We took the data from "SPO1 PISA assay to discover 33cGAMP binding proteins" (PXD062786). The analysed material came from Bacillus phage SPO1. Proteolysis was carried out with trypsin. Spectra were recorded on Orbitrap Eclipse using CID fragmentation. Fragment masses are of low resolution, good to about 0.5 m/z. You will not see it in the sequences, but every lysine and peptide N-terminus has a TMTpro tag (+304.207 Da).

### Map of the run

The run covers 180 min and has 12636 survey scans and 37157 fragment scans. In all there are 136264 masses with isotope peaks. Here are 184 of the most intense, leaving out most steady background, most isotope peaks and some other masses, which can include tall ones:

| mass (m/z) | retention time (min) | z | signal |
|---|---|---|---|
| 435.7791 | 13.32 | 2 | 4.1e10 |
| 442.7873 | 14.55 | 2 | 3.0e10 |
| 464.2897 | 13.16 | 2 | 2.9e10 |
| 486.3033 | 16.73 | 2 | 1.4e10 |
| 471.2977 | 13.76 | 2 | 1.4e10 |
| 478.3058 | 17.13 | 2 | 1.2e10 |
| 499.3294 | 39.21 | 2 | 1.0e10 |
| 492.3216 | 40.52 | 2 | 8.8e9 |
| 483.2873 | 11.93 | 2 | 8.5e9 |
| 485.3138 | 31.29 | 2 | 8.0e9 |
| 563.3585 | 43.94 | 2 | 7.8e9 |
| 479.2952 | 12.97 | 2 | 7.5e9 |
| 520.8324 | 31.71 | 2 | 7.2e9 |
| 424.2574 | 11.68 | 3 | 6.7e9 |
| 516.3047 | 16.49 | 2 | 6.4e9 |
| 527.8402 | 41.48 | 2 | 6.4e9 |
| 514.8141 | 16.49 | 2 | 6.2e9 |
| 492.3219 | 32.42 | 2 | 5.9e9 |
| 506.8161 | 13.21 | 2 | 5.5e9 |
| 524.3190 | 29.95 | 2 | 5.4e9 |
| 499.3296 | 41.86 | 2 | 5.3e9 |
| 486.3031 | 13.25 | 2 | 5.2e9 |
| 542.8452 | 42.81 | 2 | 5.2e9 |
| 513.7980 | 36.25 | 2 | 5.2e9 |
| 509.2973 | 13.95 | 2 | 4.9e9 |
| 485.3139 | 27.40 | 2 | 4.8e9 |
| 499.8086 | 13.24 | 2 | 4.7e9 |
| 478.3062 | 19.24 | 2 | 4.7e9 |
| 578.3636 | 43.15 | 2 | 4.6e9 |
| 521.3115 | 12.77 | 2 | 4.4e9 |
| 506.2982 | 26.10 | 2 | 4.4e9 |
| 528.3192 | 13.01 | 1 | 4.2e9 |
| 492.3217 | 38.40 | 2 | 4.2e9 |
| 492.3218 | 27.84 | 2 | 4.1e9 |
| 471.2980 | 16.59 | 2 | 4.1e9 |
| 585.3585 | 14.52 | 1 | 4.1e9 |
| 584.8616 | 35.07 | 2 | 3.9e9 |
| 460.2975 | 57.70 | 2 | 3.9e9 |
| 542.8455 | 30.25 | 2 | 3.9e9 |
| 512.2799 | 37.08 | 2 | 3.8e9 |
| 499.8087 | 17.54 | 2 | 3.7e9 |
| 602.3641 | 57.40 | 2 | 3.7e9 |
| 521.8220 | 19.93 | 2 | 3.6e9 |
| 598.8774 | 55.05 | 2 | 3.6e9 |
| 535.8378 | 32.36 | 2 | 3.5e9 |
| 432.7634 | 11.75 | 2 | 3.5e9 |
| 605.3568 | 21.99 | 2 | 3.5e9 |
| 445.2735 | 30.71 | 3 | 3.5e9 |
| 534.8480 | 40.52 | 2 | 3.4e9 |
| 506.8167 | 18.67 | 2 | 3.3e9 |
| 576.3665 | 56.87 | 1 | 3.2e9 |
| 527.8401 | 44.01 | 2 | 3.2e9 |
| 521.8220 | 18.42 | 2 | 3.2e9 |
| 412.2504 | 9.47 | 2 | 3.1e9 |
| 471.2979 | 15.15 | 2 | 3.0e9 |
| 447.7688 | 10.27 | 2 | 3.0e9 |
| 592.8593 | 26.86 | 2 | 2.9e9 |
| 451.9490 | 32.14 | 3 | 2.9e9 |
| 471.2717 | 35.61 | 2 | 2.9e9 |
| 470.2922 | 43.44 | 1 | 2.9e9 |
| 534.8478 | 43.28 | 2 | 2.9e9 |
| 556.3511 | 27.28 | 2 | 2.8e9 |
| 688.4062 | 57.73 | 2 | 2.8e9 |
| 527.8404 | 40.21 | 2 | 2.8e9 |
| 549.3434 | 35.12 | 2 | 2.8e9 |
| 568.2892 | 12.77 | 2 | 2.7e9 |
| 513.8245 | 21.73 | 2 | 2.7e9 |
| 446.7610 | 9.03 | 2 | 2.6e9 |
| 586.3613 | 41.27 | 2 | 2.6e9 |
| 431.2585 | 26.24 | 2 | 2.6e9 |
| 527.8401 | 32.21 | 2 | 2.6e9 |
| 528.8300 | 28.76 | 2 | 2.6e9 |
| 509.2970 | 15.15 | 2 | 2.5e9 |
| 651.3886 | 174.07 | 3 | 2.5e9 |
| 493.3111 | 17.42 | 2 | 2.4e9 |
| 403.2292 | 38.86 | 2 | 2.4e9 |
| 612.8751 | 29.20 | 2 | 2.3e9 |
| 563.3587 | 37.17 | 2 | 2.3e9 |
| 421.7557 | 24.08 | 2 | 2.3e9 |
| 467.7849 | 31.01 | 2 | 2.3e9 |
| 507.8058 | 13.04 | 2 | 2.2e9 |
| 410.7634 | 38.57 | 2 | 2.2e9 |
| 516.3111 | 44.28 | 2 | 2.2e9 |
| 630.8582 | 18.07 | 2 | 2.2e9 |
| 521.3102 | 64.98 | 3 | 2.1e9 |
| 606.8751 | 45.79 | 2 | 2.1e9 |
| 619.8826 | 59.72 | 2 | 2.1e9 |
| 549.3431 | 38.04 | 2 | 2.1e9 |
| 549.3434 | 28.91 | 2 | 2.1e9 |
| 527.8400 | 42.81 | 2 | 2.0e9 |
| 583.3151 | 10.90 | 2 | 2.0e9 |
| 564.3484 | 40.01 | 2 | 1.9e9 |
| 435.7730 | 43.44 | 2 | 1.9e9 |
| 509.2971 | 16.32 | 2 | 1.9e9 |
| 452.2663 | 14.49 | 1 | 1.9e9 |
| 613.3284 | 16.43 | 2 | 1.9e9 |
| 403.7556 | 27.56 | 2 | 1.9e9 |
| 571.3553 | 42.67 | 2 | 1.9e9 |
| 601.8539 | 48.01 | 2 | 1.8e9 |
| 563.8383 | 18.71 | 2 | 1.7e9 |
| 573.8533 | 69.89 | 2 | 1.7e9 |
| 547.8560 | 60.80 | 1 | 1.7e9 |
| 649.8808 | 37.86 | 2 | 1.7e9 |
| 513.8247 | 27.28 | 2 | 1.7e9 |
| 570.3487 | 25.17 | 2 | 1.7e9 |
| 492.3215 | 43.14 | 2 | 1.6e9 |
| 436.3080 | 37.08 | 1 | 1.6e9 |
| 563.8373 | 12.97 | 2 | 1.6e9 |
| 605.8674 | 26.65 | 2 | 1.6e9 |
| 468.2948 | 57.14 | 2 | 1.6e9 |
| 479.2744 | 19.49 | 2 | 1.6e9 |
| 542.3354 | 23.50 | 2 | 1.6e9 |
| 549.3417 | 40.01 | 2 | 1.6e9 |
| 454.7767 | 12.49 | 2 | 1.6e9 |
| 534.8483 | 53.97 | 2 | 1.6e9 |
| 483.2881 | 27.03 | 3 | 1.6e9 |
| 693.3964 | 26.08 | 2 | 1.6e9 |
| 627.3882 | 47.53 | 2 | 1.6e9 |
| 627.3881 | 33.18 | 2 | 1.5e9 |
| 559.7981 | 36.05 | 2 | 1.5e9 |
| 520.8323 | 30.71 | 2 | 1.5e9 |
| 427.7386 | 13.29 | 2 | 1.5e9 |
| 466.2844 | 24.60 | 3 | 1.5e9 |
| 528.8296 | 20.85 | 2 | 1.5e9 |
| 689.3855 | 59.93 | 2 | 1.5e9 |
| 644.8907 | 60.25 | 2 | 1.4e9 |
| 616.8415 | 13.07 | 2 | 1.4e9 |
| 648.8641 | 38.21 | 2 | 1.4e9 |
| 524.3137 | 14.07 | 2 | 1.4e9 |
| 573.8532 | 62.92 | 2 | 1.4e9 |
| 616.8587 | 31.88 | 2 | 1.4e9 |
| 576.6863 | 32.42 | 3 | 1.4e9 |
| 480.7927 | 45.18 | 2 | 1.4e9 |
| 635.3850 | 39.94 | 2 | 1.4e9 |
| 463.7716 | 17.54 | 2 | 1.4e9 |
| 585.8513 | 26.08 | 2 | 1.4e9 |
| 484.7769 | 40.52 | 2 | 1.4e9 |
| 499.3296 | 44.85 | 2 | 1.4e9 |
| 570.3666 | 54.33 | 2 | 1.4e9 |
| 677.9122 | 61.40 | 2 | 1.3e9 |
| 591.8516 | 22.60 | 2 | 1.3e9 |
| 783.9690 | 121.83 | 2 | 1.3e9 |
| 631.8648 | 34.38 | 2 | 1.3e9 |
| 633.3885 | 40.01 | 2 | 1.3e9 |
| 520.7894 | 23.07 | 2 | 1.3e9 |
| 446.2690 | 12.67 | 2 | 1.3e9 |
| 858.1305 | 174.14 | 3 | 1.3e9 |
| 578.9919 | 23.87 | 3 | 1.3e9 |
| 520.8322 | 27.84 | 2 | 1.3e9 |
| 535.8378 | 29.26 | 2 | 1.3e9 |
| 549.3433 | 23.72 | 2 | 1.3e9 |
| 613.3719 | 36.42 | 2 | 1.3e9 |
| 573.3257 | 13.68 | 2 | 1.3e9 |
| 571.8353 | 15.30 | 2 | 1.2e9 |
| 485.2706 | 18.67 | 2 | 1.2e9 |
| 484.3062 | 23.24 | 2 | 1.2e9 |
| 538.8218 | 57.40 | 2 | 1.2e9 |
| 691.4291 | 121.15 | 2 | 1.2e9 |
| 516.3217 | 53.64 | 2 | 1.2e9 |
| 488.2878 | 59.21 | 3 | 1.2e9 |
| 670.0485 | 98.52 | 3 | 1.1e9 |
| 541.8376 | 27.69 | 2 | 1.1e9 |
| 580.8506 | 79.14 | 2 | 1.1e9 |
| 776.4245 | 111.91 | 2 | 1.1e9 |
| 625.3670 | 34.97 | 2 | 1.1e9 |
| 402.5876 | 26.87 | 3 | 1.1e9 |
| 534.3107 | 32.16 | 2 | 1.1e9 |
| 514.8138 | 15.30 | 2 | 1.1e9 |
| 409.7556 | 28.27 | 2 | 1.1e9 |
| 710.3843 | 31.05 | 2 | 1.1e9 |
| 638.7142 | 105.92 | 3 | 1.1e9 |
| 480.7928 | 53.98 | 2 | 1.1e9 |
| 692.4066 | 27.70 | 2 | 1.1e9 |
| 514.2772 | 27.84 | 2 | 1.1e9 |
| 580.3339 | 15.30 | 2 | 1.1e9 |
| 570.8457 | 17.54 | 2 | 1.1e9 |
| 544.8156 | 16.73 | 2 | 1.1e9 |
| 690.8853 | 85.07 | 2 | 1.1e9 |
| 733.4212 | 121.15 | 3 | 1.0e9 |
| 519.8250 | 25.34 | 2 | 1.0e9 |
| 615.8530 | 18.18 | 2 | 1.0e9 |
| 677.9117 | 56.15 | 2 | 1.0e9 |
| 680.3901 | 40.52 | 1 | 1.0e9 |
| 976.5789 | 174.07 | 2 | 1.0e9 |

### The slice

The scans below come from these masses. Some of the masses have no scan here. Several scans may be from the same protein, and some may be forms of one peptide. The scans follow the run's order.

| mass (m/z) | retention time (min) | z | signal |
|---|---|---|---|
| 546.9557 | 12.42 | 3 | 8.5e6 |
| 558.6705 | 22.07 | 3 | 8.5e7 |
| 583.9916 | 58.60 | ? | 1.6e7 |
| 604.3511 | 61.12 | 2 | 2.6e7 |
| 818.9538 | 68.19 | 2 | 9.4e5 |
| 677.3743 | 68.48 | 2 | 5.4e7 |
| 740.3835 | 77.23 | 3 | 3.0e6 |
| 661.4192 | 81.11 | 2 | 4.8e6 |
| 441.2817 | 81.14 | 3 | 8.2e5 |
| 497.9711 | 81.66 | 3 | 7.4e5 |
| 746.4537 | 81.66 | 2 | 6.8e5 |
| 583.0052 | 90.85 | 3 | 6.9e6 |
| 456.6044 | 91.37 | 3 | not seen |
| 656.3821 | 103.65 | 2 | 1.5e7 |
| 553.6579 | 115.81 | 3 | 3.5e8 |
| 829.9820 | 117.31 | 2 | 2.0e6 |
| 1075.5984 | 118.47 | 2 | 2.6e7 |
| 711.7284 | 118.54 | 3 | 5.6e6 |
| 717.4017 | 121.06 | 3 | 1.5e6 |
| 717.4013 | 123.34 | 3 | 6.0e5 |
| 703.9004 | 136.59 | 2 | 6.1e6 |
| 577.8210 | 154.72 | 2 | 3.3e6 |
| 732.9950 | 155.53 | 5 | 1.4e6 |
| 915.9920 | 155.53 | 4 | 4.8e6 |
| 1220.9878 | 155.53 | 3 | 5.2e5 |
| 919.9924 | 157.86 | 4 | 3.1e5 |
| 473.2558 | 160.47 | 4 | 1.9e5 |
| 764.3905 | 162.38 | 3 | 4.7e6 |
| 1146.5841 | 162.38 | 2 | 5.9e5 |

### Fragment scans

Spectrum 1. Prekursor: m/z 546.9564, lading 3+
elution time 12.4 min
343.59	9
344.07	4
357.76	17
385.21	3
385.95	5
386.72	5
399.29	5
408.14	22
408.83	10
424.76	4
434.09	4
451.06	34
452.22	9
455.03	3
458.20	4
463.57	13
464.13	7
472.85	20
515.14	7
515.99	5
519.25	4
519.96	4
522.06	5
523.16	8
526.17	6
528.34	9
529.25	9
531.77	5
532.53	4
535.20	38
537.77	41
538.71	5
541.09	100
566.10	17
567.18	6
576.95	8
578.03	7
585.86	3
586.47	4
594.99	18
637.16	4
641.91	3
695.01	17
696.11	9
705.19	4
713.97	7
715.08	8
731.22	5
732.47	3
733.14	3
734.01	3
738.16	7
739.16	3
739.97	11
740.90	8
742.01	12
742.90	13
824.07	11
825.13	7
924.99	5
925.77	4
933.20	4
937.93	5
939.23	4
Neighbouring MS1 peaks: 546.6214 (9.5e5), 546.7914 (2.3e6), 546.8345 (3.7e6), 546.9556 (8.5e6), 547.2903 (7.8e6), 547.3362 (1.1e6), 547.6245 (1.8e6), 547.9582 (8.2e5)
Peptide matches:
  NTGHTEEDK	0.80
  other	0.20
What each peak is:
357.76  b4 2+
408.14  b5 2+
451.06  y1
452.22  y1 isotope
463.57  b6-H2O 2+ or y5 2+
472.85  b6 2+
519.96  b2
541.09  prec-H2O 3+
566.10  y2
567.18  y2 isotope
576.95  b3
594.99  b8 2+
695.01  y3
696.11  y3 isotope
713.97  b4
824.07  y4
825.13  y4 isotope

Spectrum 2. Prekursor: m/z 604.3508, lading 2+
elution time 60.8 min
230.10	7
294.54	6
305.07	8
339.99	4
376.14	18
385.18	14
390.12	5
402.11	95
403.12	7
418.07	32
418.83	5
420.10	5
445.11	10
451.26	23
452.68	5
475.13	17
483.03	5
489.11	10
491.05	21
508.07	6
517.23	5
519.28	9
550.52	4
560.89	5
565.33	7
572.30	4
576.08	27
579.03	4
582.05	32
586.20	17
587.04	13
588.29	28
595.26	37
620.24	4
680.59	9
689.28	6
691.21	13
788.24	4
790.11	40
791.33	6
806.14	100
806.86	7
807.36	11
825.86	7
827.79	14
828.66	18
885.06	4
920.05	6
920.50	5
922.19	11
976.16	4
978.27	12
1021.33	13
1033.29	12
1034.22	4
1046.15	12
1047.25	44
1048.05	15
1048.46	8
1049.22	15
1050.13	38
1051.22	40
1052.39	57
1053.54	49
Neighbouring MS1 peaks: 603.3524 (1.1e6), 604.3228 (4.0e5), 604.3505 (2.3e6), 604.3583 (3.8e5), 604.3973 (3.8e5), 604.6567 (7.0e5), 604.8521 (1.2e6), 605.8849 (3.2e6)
Peptide matches:
  LTTADNLR	0.99
Protein: Gp34.63 (34.63, B6V309)
What each peak is:
294.54  y5 2+
385.18  y3-NH3
390.12  a1
402.11  y3
403.12  y3 isotope
418.07  b1
491.05  a2
519.28  b2
588.29  y5
595.26  prec-H2O 2+
620.24  b3
689.28  y6
691.21  b4
788.24  b5-H2O
790.11  y7
806.14  b5
920.50  b6
1033.29  b7
1034.22  b7 isotope

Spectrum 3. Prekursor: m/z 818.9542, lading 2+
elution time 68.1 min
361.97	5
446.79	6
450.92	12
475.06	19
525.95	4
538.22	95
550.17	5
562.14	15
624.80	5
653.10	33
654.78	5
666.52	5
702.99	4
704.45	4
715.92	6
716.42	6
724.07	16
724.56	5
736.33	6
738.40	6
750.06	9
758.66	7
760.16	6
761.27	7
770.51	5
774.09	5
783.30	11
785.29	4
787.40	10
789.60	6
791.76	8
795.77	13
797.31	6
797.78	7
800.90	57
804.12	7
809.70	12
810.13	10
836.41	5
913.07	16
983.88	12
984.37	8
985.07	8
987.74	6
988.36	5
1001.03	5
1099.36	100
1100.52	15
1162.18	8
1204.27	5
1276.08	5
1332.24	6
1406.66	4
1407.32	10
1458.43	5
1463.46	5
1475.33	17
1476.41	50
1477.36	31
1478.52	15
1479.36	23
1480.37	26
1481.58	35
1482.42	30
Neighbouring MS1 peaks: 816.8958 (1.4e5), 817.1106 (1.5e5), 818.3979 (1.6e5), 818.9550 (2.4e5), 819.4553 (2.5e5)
Peptide matches:
  GLSSTYADSK	0.99
What each peak is:
361.97  b1
450.92  y1
475.06  b2
538.22  y2 or y7 2+
562.14  b3
653.10  y3
724.07  y4
750.06  b5
809.70  prec-H2O 2+
913.07  b6
984.37  b7
988.36  y6
1099.36  b8
1100.52  b8 isotope

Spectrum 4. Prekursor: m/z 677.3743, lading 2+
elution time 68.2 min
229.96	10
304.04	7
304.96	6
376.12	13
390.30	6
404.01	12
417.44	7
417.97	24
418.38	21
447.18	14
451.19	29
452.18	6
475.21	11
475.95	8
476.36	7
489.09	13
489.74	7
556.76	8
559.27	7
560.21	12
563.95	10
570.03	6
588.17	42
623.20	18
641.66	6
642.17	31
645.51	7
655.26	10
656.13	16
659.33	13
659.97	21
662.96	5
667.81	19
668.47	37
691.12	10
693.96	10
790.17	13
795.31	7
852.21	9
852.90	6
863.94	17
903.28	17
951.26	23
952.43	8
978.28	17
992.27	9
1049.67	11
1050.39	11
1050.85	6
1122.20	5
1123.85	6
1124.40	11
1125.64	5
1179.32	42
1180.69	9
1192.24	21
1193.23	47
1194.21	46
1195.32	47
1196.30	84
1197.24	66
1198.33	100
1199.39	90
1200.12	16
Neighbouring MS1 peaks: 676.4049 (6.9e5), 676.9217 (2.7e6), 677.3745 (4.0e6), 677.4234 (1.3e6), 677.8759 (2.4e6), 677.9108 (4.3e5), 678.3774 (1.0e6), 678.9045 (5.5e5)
Peptide matches:
  GNFATGVVER	0.90
What each peak is:
304.04  y2
475.95  b2
559.27  y5
623.20  b3
659.97  y6
668.47  prec-H2O 2+
693.96  b4
795.31  b5
852.21  b6
951.26  b7
952.43  b7 isotope
992.27  y9
1050.39  b8
1179.32  b9

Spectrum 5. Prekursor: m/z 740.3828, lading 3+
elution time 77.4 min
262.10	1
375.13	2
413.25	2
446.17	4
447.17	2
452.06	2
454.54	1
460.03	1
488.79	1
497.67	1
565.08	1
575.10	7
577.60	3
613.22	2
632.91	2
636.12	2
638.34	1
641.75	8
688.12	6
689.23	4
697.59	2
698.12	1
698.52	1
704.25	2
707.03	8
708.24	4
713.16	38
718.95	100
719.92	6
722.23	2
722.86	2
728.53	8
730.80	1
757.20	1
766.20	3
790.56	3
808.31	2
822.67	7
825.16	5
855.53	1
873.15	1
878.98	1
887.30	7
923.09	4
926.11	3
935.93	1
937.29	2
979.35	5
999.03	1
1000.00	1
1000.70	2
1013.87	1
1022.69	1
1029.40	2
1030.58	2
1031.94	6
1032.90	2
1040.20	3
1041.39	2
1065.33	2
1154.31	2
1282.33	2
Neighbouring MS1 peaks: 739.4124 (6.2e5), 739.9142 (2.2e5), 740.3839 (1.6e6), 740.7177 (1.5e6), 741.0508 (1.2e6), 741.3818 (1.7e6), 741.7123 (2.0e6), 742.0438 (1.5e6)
Peptide matches:
  M(ox)IAATEGANNTHLEALSR	0.99
What each peak is:
575.10  y5
577.60  y10 2+
613.22  y11 2+
641.75  y12 2+
688.12  y6
707.03  b4
766.20  b12 2+
822.67  b13 2+
825.16  y7
887.30  b14 2+
926.11  y8
937.29  b6
979.35  b16 2+
1040.20  y9
1041.39  y9 isotope
1154.31  y10

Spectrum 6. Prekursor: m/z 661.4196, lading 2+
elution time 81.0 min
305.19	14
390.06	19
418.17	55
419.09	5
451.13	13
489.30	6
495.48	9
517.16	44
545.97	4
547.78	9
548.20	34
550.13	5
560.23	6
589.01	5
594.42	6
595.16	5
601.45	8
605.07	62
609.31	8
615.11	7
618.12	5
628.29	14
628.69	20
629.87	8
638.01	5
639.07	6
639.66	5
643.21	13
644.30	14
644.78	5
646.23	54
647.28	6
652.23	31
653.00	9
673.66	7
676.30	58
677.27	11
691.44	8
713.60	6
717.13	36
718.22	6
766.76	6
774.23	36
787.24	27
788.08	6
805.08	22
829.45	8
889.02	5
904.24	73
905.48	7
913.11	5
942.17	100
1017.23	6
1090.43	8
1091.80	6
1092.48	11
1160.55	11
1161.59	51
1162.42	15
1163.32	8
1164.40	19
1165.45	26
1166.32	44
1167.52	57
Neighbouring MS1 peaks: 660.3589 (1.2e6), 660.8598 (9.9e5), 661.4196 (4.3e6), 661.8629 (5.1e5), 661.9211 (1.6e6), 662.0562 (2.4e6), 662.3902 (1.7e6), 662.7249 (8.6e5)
Peptide matches:
  LVEAGPK	0.99
What each peak is:
390.06  a1
418.17  b1
419.09  b1 isotope
451.13  y1
489.30  a2
517.16  b2
548.20  y2
605.07  y3
618.12  a3
628.29  b3-H2O
646.23  b3
647.28  b3 isotope
652.23  prec-H2O 2+
676.30  y4
677.27  y4 isotope
717.13  b4
718.22  b4 isotope
774.23  b5
787.24  y5-H2O
788.08  y5-H2O isotope
805.08  y5
904.24  y6

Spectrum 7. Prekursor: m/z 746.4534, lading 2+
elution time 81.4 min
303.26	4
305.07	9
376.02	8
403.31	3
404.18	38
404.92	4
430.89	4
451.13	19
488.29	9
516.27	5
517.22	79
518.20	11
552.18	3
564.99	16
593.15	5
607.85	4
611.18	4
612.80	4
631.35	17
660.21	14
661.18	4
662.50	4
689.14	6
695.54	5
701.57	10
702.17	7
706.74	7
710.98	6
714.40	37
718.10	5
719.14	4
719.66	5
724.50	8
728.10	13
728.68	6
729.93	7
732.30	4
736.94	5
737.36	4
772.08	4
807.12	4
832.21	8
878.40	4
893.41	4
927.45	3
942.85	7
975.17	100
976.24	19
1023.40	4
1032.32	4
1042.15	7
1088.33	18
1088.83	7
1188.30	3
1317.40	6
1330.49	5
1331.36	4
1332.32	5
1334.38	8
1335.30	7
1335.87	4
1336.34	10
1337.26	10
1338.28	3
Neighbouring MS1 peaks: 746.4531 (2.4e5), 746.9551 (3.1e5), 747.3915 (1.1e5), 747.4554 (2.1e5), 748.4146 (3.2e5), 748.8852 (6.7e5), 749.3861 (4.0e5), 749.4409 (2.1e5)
Peptide matches:
  VIPPTDNK	0.95
What each peak is:
376.02  a1
404.18  b1
451.13  y1
488.29  y6 2+
517.22  b2
518.20  b2 isotope
564.99  y2
737.36  prec-H2O 2+
878.40  y5
927.45  b6
975.17  y6
976.24  y6 isotope
1023.40  b7-H2O
1088.33  y7

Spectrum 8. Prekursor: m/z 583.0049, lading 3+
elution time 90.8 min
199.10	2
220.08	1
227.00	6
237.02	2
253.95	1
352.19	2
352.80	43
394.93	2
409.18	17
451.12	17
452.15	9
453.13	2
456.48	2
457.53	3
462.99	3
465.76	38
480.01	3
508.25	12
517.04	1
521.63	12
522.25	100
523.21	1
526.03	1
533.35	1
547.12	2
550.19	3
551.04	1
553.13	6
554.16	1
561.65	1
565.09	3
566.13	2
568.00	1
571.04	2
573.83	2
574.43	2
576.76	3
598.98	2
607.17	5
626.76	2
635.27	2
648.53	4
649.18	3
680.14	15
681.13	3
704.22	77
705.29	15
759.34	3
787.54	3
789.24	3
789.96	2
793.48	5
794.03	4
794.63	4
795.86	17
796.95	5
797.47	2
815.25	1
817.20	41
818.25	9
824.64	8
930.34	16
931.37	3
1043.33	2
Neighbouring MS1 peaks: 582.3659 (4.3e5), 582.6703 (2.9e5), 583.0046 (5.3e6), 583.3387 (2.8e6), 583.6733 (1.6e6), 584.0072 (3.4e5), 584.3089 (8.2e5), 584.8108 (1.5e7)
Peptide matches:
  FEVHPEPGVK	0.99
What each peak is:
352.80  y4 2+
409.18  b4 2+
451.12  y1
457.53  b5 2+
465.76  y6 2+
522.25  b6 2+
550.19  y2
551.04  y2 isotope
553.13  a2
607.17  y3
649.18  b9 2+
680.14  b3
681.13  b3 isotope
704.22  y4
705.29  y4 isotope
789.24  a4
817.20  b4
818.25  b4 isotope
930.34  y6
931.37  y6 isotope
1043.33  b6

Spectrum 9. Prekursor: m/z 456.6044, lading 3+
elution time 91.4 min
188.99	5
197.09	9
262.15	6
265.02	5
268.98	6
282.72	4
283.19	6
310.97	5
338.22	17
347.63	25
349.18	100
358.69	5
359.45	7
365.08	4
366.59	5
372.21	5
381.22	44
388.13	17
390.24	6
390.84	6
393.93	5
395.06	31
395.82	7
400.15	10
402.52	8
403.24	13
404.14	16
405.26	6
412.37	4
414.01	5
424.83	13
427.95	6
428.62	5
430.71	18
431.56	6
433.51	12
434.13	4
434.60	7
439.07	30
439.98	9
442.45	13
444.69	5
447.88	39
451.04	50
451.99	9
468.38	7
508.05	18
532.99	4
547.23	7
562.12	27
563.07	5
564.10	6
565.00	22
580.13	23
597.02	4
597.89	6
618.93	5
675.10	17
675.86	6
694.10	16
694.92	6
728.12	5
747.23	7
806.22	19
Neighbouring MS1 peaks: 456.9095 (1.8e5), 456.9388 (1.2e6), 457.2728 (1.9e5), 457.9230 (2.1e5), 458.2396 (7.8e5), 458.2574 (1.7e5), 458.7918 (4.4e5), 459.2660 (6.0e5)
Peptide matches:
  APDSEIK	0.85
  PSEGEIK	0.05
The evidence is split between these peptides.
What each peak is under the best match:
338.22  b4 2+
390.84  y4 2+
447.88  y5 2+

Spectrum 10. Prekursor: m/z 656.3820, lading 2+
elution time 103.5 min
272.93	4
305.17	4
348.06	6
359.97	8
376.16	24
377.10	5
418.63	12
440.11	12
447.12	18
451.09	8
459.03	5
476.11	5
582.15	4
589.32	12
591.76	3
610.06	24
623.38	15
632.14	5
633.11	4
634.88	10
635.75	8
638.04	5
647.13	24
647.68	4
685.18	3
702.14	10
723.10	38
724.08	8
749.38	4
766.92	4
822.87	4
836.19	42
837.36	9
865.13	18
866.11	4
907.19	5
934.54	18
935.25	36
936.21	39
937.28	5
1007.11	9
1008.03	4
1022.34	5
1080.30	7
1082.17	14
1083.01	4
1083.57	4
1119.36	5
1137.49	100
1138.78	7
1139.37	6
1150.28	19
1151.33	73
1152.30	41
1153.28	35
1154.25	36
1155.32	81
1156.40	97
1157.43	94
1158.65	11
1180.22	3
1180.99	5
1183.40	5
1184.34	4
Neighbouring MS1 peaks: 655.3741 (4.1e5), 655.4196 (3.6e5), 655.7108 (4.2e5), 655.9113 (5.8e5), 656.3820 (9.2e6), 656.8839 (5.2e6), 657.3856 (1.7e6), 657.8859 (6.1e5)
Peptide matches:
  AAYILVSDR	0.99
What each peak is:
272.93  y2-NH3
348.06  a1
359.97  y3-NH3
376.16  b1
447.12  b2
459.03  y4-NH3
476.11  y4
582.15  a3
589.32  y5
610.06  b3
647.13  prec-H2O 2+
685.18  y6-NH3
702.14  y6
723.10  b4
724.08  b4 isotope
836.19  b5
837.36  b5 isotope
865.13  y7
866.11  y7 isotope
935.25  b6
936.21  y8
937.28  y8 isotope
1022.34  b7
1119.36  b8-H2O
1137.49  b8

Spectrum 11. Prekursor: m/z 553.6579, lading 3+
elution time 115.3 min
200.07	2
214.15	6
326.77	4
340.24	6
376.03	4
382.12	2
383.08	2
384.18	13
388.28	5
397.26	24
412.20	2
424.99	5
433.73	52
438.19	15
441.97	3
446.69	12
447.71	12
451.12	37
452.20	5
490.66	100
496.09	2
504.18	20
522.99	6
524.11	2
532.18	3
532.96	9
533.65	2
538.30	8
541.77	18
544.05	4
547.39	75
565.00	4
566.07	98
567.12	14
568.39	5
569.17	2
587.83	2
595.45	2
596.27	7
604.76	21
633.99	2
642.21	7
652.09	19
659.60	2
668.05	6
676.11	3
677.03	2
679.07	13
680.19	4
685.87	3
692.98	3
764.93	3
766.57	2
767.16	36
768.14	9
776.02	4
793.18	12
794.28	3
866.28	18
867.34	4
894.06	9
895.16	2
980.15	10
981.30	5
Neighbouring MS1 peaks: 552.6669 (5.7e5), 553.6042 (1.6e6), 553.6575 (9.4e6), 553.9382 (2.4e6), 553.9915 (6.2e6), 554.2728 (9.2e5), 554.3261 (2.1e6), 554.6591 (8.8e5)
Peptide matches:
  EYAVVNLDK	0.99
What each peak is:
384.18  b4 2+
397.26  y4 2+
433.73  b5 2+
446.69  y5 2+
451.12  y1
452.20  y1 isotope
490.66  b6 2+
496.09  y6 2+
538.30  b7-H2O 2+
566.07  y2
567.12  y2 isotope
604.76  b8 2+
668.05  b3
679.07  y3
680.19  y3 isotope
767.16  b4
768.14  b4 isotope
793.18  y4
794.28  y4 isotope
866.28  b5
867.34  b5 isotope
980.15  b6
981.30  b6 isotope

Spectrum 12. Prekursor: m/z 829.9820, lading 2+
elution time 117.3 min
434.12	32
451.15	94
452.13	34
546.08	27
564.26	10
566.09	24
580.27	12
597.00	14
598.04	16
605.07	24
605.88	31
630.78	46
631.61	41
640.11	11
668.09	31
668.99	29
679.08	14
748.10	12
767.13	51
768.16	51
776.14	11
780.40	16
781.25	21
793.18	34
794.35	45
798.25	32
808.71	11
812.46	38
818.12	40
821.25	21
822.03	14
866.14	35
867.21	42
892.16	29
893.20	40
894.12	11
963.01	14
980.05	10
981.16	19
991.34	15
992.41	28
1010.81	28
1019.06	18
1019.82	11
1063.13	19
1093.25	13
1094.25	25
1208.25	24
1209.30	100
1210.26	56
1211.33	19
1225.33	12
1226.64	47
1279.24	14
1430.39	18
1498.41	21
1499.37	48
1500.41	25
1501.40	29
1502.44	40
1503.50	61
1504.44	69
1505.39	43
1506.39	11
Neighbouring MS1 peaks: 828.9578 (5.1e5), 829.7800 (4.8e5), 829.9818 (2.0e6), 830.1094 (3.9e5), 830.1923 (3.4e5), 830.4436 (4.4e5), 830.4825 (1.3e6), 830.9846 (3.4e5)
The same neutral mass as scan 11, at another charge, but 2 min later. Recurring here: scan 11's b3, b4, b5, y1, y2, y3 and y4.
Peptide matches:
  EYAVVNLDK	0.99
What each peak is:
434.12  b1
451.15  y1
452.13  y1 isotope
566.09  y2
597.00  b2
640.11  a3
668.09  b3
679.08  y3
767.13  b4
776.14  y4-NH3
793.18  y4
866.14  b5
892.16  y5
991.34  y6
1093.25  b7
1225.33  y8

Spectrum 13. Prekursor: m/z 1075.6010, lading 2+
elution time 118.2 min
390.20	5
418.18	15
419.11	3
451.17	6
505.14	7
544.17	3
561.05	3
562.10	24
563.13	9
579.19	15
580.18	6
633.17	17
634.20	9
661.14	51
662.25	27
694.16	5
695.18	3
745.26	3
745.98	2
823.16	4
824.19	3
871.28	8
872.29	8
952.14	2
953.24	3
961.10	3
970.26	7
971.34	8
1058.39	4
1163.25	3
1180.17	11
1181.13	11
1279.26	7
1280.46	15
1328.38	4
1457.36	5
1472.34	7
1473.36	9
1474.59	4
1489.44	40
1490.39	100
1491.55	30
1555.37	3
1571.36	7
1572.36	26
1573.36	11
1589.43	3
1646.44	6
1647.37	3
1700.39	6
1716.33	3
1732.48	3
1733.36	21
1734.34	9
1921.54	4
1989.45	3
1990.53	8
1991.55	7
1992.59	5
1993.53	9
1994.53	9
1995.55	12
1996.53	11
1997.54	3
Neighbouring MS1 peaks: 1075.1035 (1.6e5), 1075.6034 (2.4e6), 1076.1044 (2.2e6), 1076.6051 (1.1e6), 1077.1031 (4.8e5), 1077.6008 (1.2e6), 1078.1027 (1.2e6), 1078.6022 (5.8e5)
Peptide matches:
  ISGVPIVNNEEDQK	0.99
What each peak is:
390.20  a1
418.18  b1
419.11  b1 isotope
451.17  y1
505.14  b2
544.17  b3-H2O
561.05  y2-H2O
562.10  b3
563.13  b3 isotope
579.19  y2
580.18  y2 isotope
633.17  a4
661.14  b4
662.25  b4 isotope
694.16  y3
695.18  y3 isotope
745.26  y10 2+
823.16  y4
824.19  y4 isotope
871.28  b6
952.14  y5
970.26  b7
1163.25  y7-NH3
1180.17  y7
1279.26  y8
1489.44  y10
1732.48  y13

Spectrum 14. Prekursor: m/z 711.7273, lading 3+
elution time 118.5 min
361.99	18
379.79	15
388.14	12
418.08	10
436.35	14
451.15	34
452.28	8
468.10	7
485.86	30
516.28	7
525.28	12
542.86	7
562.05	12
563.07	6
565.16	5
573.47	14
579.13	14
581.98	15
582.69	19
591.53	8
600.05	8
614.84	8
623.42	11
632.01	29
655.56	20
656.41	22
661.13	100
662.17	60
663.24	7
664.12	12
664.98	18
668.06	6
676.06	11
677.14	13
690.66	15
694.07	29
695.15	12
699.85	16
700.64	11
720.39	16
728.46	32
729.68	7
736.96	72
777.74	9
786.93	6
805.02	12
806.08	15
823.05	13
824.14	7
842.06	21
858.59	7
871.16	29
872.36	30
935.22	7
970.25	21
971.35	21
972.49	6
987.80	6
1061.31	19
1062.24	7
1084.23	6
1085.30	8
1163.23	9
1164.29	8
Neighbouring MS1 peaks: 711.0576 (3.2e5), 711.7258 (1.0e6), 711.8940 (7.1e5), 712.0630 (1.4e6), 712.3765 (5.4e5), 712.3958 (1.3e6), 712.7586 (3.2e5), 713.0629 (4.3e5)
Compared with scan 13, this peptide measures about 17.03 Da lighter. Recurring here: that scan's b3, b4, b6, b7, y1, y2, y3 and y4. Shifted by that mass, divided by the ion's charge: scan 13's y7 to 1163.23, y10 2+ to 736.96.
Peptide matches:
  ISGVPIVNN(-nh3)EEDQK	0.60
  other	0.40
What each peak is:
418.08  b1
451.15  y1
452.28  y1 isotope
485.86  b7 2+
542.86  b8 2+
562.05  b3
563.07  b3 isotope
579.13  y2
581.98  y7 2+ or b9-H2O 2+
591.53  b9 2+
632.01  y8 2+
655.56  b10 2+
661.13  b4
676.06  y3-H2O
677.14  y3-NH3
694.07  y3
695.15  y3 isotope
720.39  b11 2+
736.96  y10 2+
823.05  y4
824.14  y4 isotope
871.16  b6
935.22  y5-NH3
970.25  b7
1084.23  b8
1163.23  y7
1164.29  y7 isotope

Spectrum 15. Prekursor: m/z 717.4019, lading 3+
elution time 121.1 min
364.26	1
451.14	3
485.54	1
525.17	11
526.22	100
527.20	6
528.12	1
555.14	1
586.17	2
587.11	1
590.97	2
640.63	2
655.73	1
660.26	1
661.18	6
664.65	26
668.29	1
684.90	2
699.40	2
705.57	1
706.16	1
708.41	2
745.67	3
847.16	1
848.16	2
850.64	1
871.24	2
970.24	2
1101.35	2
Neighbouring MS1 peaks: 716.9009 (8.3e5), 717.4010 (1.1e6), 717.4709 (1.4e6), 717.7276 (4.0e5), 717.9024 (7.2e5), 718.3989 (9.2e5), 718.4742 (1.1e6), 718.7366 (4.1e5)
The same neutral mass as scan 13, in a different charge state, but 3 min later. Shared peaks include scan 13's b4, b6, b7, y1 and y10 2+.
Peptide matches:
  ISGVPIVNNEEDQK	0.90
What each peak is:
451.14  y1
661.18  b4
664.65  b10 2+
745.67  y10 2+
871.24  b6
970.24  b7

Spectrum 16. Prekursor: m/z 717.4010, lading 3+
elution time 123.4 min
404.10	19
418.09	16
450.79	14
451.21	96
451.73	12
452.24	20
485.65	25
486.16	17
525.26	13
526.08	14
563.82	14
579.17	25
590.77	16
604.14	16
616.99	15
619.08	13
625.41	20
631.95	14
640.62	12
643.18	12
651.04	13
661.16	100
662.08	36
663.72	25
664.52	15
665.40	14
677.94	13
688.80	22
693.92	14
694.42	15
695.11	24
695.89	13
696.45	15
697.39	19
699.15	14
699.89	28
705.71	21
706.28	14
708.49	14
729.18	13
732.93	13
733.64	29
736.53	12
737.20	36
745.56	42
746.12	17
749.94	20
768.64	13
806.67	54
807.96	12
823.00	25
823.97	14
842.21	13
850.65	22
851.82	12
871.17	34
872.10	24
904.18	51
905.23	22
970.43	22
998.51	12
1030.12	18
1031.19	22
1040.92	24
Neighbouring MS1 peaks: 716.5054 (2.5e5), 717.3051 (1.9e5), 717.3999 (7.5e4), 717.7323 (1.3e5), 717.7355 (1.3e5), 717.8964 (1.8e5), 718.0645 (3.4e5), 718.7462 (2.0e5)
The same precursor as scan 15, but 2 min later. Recurring here: scan 15's b4, b6, b7, y1 and y10 2+.
Peptide matches:
  ISGVPIVNNEEDQK	0.99
What each peak is:
418.09  b1
451.21  y1
485.65  b7 2+
579.17  y2
590.77  y7 2+ or b9-H2O 2+
643.18  b4-H2O
661.16  b4
662.08  b4 isotope
745.56  y10 2+
871.17  b6
872.10  b6 isotope
970.43  b7

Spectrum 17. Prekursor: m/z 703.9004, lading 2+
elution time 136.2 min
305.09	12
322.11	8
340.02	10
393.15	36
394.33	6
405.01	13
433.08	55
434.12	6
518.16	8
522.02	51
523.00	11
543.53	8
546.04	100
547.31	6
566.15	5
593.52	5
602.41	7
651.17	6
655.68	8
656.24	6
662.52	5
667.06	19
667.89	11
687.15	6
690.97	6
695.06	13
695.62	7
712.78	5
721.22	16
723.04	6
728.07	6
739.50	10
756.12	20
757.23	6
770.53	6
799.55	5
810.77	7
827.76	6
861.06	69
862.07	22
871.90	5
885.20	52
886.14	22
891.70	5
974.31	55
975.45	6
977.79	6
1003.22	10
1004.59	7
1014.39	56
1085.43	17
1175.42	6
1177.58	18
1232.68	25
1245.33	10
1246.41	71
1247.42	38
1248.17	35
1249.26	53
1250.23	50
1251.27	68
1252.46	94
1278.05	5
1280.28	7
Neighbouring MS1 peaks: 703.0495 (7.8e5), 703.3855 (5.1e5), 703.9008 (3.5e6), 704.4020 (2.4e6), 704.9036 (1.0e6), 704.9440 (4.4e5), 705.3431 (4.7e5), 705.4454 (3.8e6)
Peptide matches:
  QLPLEEAFR	0.99
What each peak is:
305.09  y2-NH3
322.11  y2
393.15  y3
394.33  y3 isotope
405.01  a1
433.08  b1
434.12  b1 isotope
518.16  a2
522.02  y4
523.00  y4 isotope
546.04  b2
651.17  y5
756.12  b4
757.23  b4 isotope
861.06  y7
862.07  y7 isotope
885.20  b5
886.14  b5 isotope
974.31  y8
975.45  y8 isotope
1014.39  b6
1085.43  b7
1232.68  b8

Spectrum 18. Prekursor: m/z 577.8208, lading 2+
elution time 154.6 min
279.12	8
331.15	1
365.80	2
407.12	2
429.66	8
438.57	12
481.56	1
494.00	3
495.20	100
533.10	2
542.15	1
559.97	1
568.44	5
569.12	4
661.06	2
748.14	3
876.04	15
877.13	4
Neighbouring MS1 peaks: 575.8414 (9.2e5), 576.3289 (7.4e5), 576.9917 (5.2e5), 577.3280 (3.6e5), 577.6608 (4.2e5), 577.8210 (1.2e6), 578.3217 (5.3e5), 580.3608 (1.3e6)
Peptide matches:
  ENLSQLF	0.95
What each peak is:
279.12  y2
407.12  y3
494.00  y4
568.44  prec-H2O 2+
661.06  b3
748.14  b4
876.04  b5
877.13  b5 isotope

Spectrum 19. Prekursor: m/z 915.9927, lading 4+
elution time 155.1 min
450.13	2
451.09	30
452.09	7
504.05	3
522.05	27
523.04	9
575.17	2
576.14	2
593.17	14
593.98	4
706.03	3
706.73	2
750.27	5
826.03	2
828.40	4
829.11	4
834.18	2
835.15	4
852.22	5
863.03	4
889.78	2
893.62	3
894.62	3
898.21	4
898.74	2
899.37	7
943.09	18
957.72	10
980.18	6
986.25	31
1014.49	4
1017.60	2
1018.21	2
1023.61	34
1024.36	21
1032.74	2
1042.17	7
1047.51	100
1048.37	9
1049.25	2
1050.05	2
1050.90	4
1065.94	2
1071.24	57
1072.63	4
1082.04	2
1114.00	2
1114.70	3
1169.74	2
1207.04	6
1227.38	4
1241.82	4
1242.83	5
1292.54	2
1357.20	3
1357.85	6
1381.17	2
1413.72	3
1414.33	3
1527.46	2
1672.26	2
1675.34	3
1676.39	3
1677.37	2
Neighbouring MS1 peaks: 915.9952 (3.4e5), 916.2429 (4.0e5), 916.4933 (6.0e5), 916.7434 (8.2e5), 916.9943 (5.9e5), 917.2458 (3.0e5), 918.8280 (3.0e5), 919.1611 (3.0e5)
Peptide matches:
  YALPNSEVM(ox)IHQPLGGAQGQATEIEIAAK	0.99
What each peak is:
451.09  y1
452.09  y1 isotope
522.05  y2
523.04  y2 isotope
575.17  y3-H2O
576.14  y3-NH3
593.17  y3
593.98  y3 isotope
852.22  b12 2+
957.72  b14 2+
986.25  b15 2+
1014.49  b16 2+
1050.05  b17 2+
1114.00  b18 2+
1357.20  b23 2+
1413.72  b24 2+

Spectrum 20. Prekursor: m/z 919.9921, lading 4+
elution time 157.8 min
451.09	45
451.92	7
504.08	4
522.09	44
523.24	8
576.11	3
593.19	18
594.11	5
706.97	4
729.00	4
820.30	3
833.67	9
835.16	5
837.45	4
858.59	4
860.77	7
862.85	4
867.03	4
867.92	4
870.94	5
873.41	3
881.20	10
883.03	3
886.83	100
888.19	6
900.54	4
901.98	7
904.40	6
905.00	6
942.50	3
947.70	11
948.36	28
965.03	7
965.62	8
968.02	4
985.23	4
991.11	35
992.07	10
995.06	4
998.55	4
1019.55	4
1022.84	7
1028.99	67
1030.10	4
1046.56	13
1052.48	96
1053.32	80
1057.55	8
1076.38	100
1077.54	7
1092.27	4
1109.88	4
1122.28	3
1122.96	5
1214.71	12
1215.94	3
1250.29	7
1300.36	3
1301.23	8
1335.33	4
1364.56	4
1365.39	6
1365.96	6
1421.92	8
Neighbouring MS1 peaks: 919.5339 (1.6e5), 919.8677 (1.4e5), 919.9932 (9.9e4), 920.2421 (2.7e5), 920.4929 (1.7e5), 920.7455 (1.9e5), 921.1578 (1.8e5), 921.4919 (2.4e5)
Relative to scan 19, the neutral mass is about 16.00 Da heavier. Shared peaks include scan 19's y1, y2 and y3. Moved by the same mass, divided by the ion's charge: scan 19's b14 2+ to 965.62.
Peptide matches:
  YALPNSEVM(diox)IHQPLGGAQGQATEIEIAAK	0.80
  other	0.20
What each peak is:
451.09  y1
451.92  y1 isotope
522.09  y2
523.24  y2 isotope
593.19  y3
594.11  y3 isotope
833.67  y21 3+
948.36  y6
965.62  b14 2+
1214.71  b20 2+

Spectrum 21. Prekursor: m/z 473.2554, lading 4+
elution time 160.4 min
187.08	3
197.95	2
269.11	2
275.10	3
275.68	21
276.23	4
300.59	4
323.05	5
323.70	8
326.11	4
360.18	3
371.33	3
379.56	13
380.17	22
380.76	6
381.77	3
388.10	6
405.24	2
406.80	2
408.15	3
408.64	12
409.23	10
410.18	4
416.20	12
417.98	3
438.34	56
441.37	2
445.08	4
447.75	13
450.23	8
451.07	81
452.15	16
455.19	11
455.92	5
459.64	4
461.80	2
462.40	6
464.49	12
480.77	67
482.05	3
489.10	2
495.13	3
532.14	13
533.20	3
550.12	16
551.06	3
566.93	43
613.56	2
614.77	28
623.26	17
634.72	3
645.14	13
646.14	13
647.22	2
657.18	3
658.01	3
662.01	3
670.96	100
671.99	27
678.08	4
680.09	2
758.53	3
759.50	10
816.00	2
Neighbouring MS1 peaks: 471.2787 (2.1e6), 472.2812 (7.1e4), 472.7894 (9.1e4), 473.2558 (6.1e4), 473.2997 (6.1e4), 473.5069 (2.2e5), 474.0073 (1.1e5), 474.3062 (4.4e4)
Peptide matches: no reliable match

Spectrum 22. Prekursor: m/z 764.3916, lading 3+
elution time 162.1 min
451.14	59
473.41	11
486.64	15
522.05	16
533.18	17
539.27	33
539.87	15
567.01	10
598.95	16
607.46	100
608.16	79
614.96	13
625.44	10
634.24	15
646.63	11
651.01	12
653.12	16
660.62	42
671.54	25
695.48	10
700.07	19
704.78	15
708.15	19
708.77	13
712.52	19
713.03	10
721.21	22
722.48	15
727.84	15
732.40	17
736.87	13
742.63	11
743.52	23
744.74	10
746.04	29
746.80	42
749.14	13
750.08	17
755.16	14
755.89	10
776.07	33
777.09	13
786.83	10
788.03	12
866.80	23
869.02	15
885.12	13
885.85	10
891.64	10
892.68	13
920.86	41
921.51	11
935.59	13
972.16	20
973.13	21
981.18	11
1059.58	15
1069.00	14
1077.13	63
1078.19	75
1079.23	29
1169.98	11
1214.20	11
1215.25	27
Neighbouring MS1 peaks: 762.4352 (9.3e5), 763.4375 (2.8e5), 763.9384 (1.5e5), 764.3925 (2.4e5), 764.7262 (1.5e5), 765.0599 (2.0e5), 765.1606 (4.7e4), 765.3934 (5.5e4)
Peptide matches:
  IDWGPVNQPISEEAFER	0.99
What each peak is:
451.14  y3
522.05  y4
533.18  b2
539.27  y9 2+
607.46  b8 2+
651.01  y5
660.62  y11 2+
712.52  b10 2+
776.07  b4
777.09  b4 isotope
786.83  y14 2+
885.12  b13 2+
920.86  b14 2+
972.16  b6
1077.13  y9

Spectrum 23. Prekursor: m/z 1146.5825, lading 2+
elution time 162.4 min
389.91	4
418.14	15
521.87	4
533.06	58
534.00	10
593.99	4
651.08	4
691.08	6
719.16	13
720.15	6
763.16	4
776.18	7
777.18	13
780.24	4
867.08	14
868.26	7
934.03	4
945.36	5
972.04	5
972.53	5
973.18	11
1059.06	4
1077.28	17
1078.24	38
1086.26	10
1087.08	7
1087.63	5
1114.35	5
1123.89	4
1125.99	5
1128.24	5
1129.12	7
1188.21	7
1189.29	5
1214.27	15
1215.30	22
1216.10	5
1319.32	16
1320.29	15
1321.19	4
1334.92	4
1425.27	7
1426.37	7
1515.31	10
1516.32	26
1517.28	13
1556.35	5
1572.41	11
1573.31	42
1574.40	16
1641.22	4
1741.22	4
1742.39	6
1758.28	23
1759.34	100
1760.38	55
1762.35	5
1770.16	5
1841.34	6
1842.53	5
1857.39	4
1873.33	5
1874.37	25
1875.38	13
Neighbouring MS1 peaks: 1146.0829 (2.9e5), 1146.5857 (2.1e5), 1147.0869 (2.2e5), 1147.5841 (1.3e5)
Peptide matches:
  IDWGPVNQPISEEAFER selected as M+1	0.99
What each peak is:
389.91  a1
418.14  b1
521.87  y4
533.06  b2
534.00  b2 isotope
651.08  y5
691.08  a3
719.16  b3
720.15  b3 isotope
763.16  y6-NH3
776.18  b4
780.24  y6
867.08  y7
868.26  y7 isotope
1077.28  y9
1086.26  b7
1087.08  b7 isotope
1188.21  y10-NH3
1189.29  y10-NH3 isotope
1214.27  b8
1319.32  y11
1320.29  y11 isotope
1515.31  y13
1572.41  y14

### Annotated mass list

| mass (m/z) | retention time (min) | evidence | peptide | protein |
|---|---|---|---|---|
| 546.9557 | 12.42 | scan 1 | NTGHTEEDK (uncertain) | - |
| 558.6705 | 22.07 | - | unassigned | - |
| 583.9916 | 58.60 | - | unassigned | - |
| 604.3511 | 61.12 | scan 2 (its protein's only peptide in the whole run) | LTTADNLR | Gp34.63 (B6V309) (rests on one peptide) |
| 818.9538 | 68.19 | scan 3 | GLSSTYADSK | - |
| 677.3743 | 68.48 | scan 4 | GNFATGVVER | - |
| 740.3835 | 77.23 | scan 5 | M(ox)IAATEGANNTHLEALSR | - |
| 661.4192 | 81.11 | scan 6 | LVEAGPK | - |
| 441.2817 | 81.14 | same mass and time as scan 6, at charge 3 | LVEAGPK | - |
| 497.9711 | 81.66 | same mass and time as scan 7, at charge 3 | VIPPTDNK | - |
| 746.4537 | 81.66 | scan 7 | VIPPTDNK | - |
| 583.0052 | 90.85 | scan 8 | FEVHPEPGVK | - |
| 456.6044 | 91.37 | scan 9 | APDSEIK | - |
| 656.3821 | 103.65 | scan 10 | AAYILVSDR | - |
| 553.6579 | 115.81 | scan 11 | EYAVVNLDK | - |
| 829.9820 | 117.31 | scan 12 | EYAVVNLDK | - |
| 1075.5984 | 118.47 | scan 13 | ISGVPIVNNEEDQK | - |
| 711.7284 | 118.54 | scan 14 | ISGVPIVNN(-nh3)EEDQK (uncertain) | - |
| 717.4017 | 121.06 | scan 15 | ISGVPIVNNEEDQK | - |
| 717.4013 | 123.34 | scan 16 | ISGVPIVNNEEDQK | - |
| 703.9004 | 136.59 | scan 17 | QLPLEEAFR | - |
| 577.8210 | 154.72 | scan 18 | ENLSQLF | - |
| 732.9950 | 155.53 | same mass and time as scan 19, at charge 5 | YALPNSEVM(ox)IHQPLGGAQGQATEIEIAAK | - |
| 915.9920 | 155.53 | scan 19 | YALPNSEVM(ox)IHQPLGGAQGQATEIEIAAK | - |
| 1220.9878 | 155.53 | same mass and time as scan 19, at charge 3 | YALPNSEVM(ox)IHQPLGGAQGQATEIEIAAK | - |
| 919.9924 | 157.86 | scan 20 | YALPNSEVM(diox)IHQPLGGAQGQATEIEIAAK (uncertain) | - |
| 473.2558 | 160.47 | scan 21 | unassigned | - |
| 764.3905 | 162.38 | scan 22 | IDWGPVNQPISEEAFER | - |
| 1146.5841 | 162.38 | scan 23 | IDWGPVNQPISEEAFER selected as M+1 | - |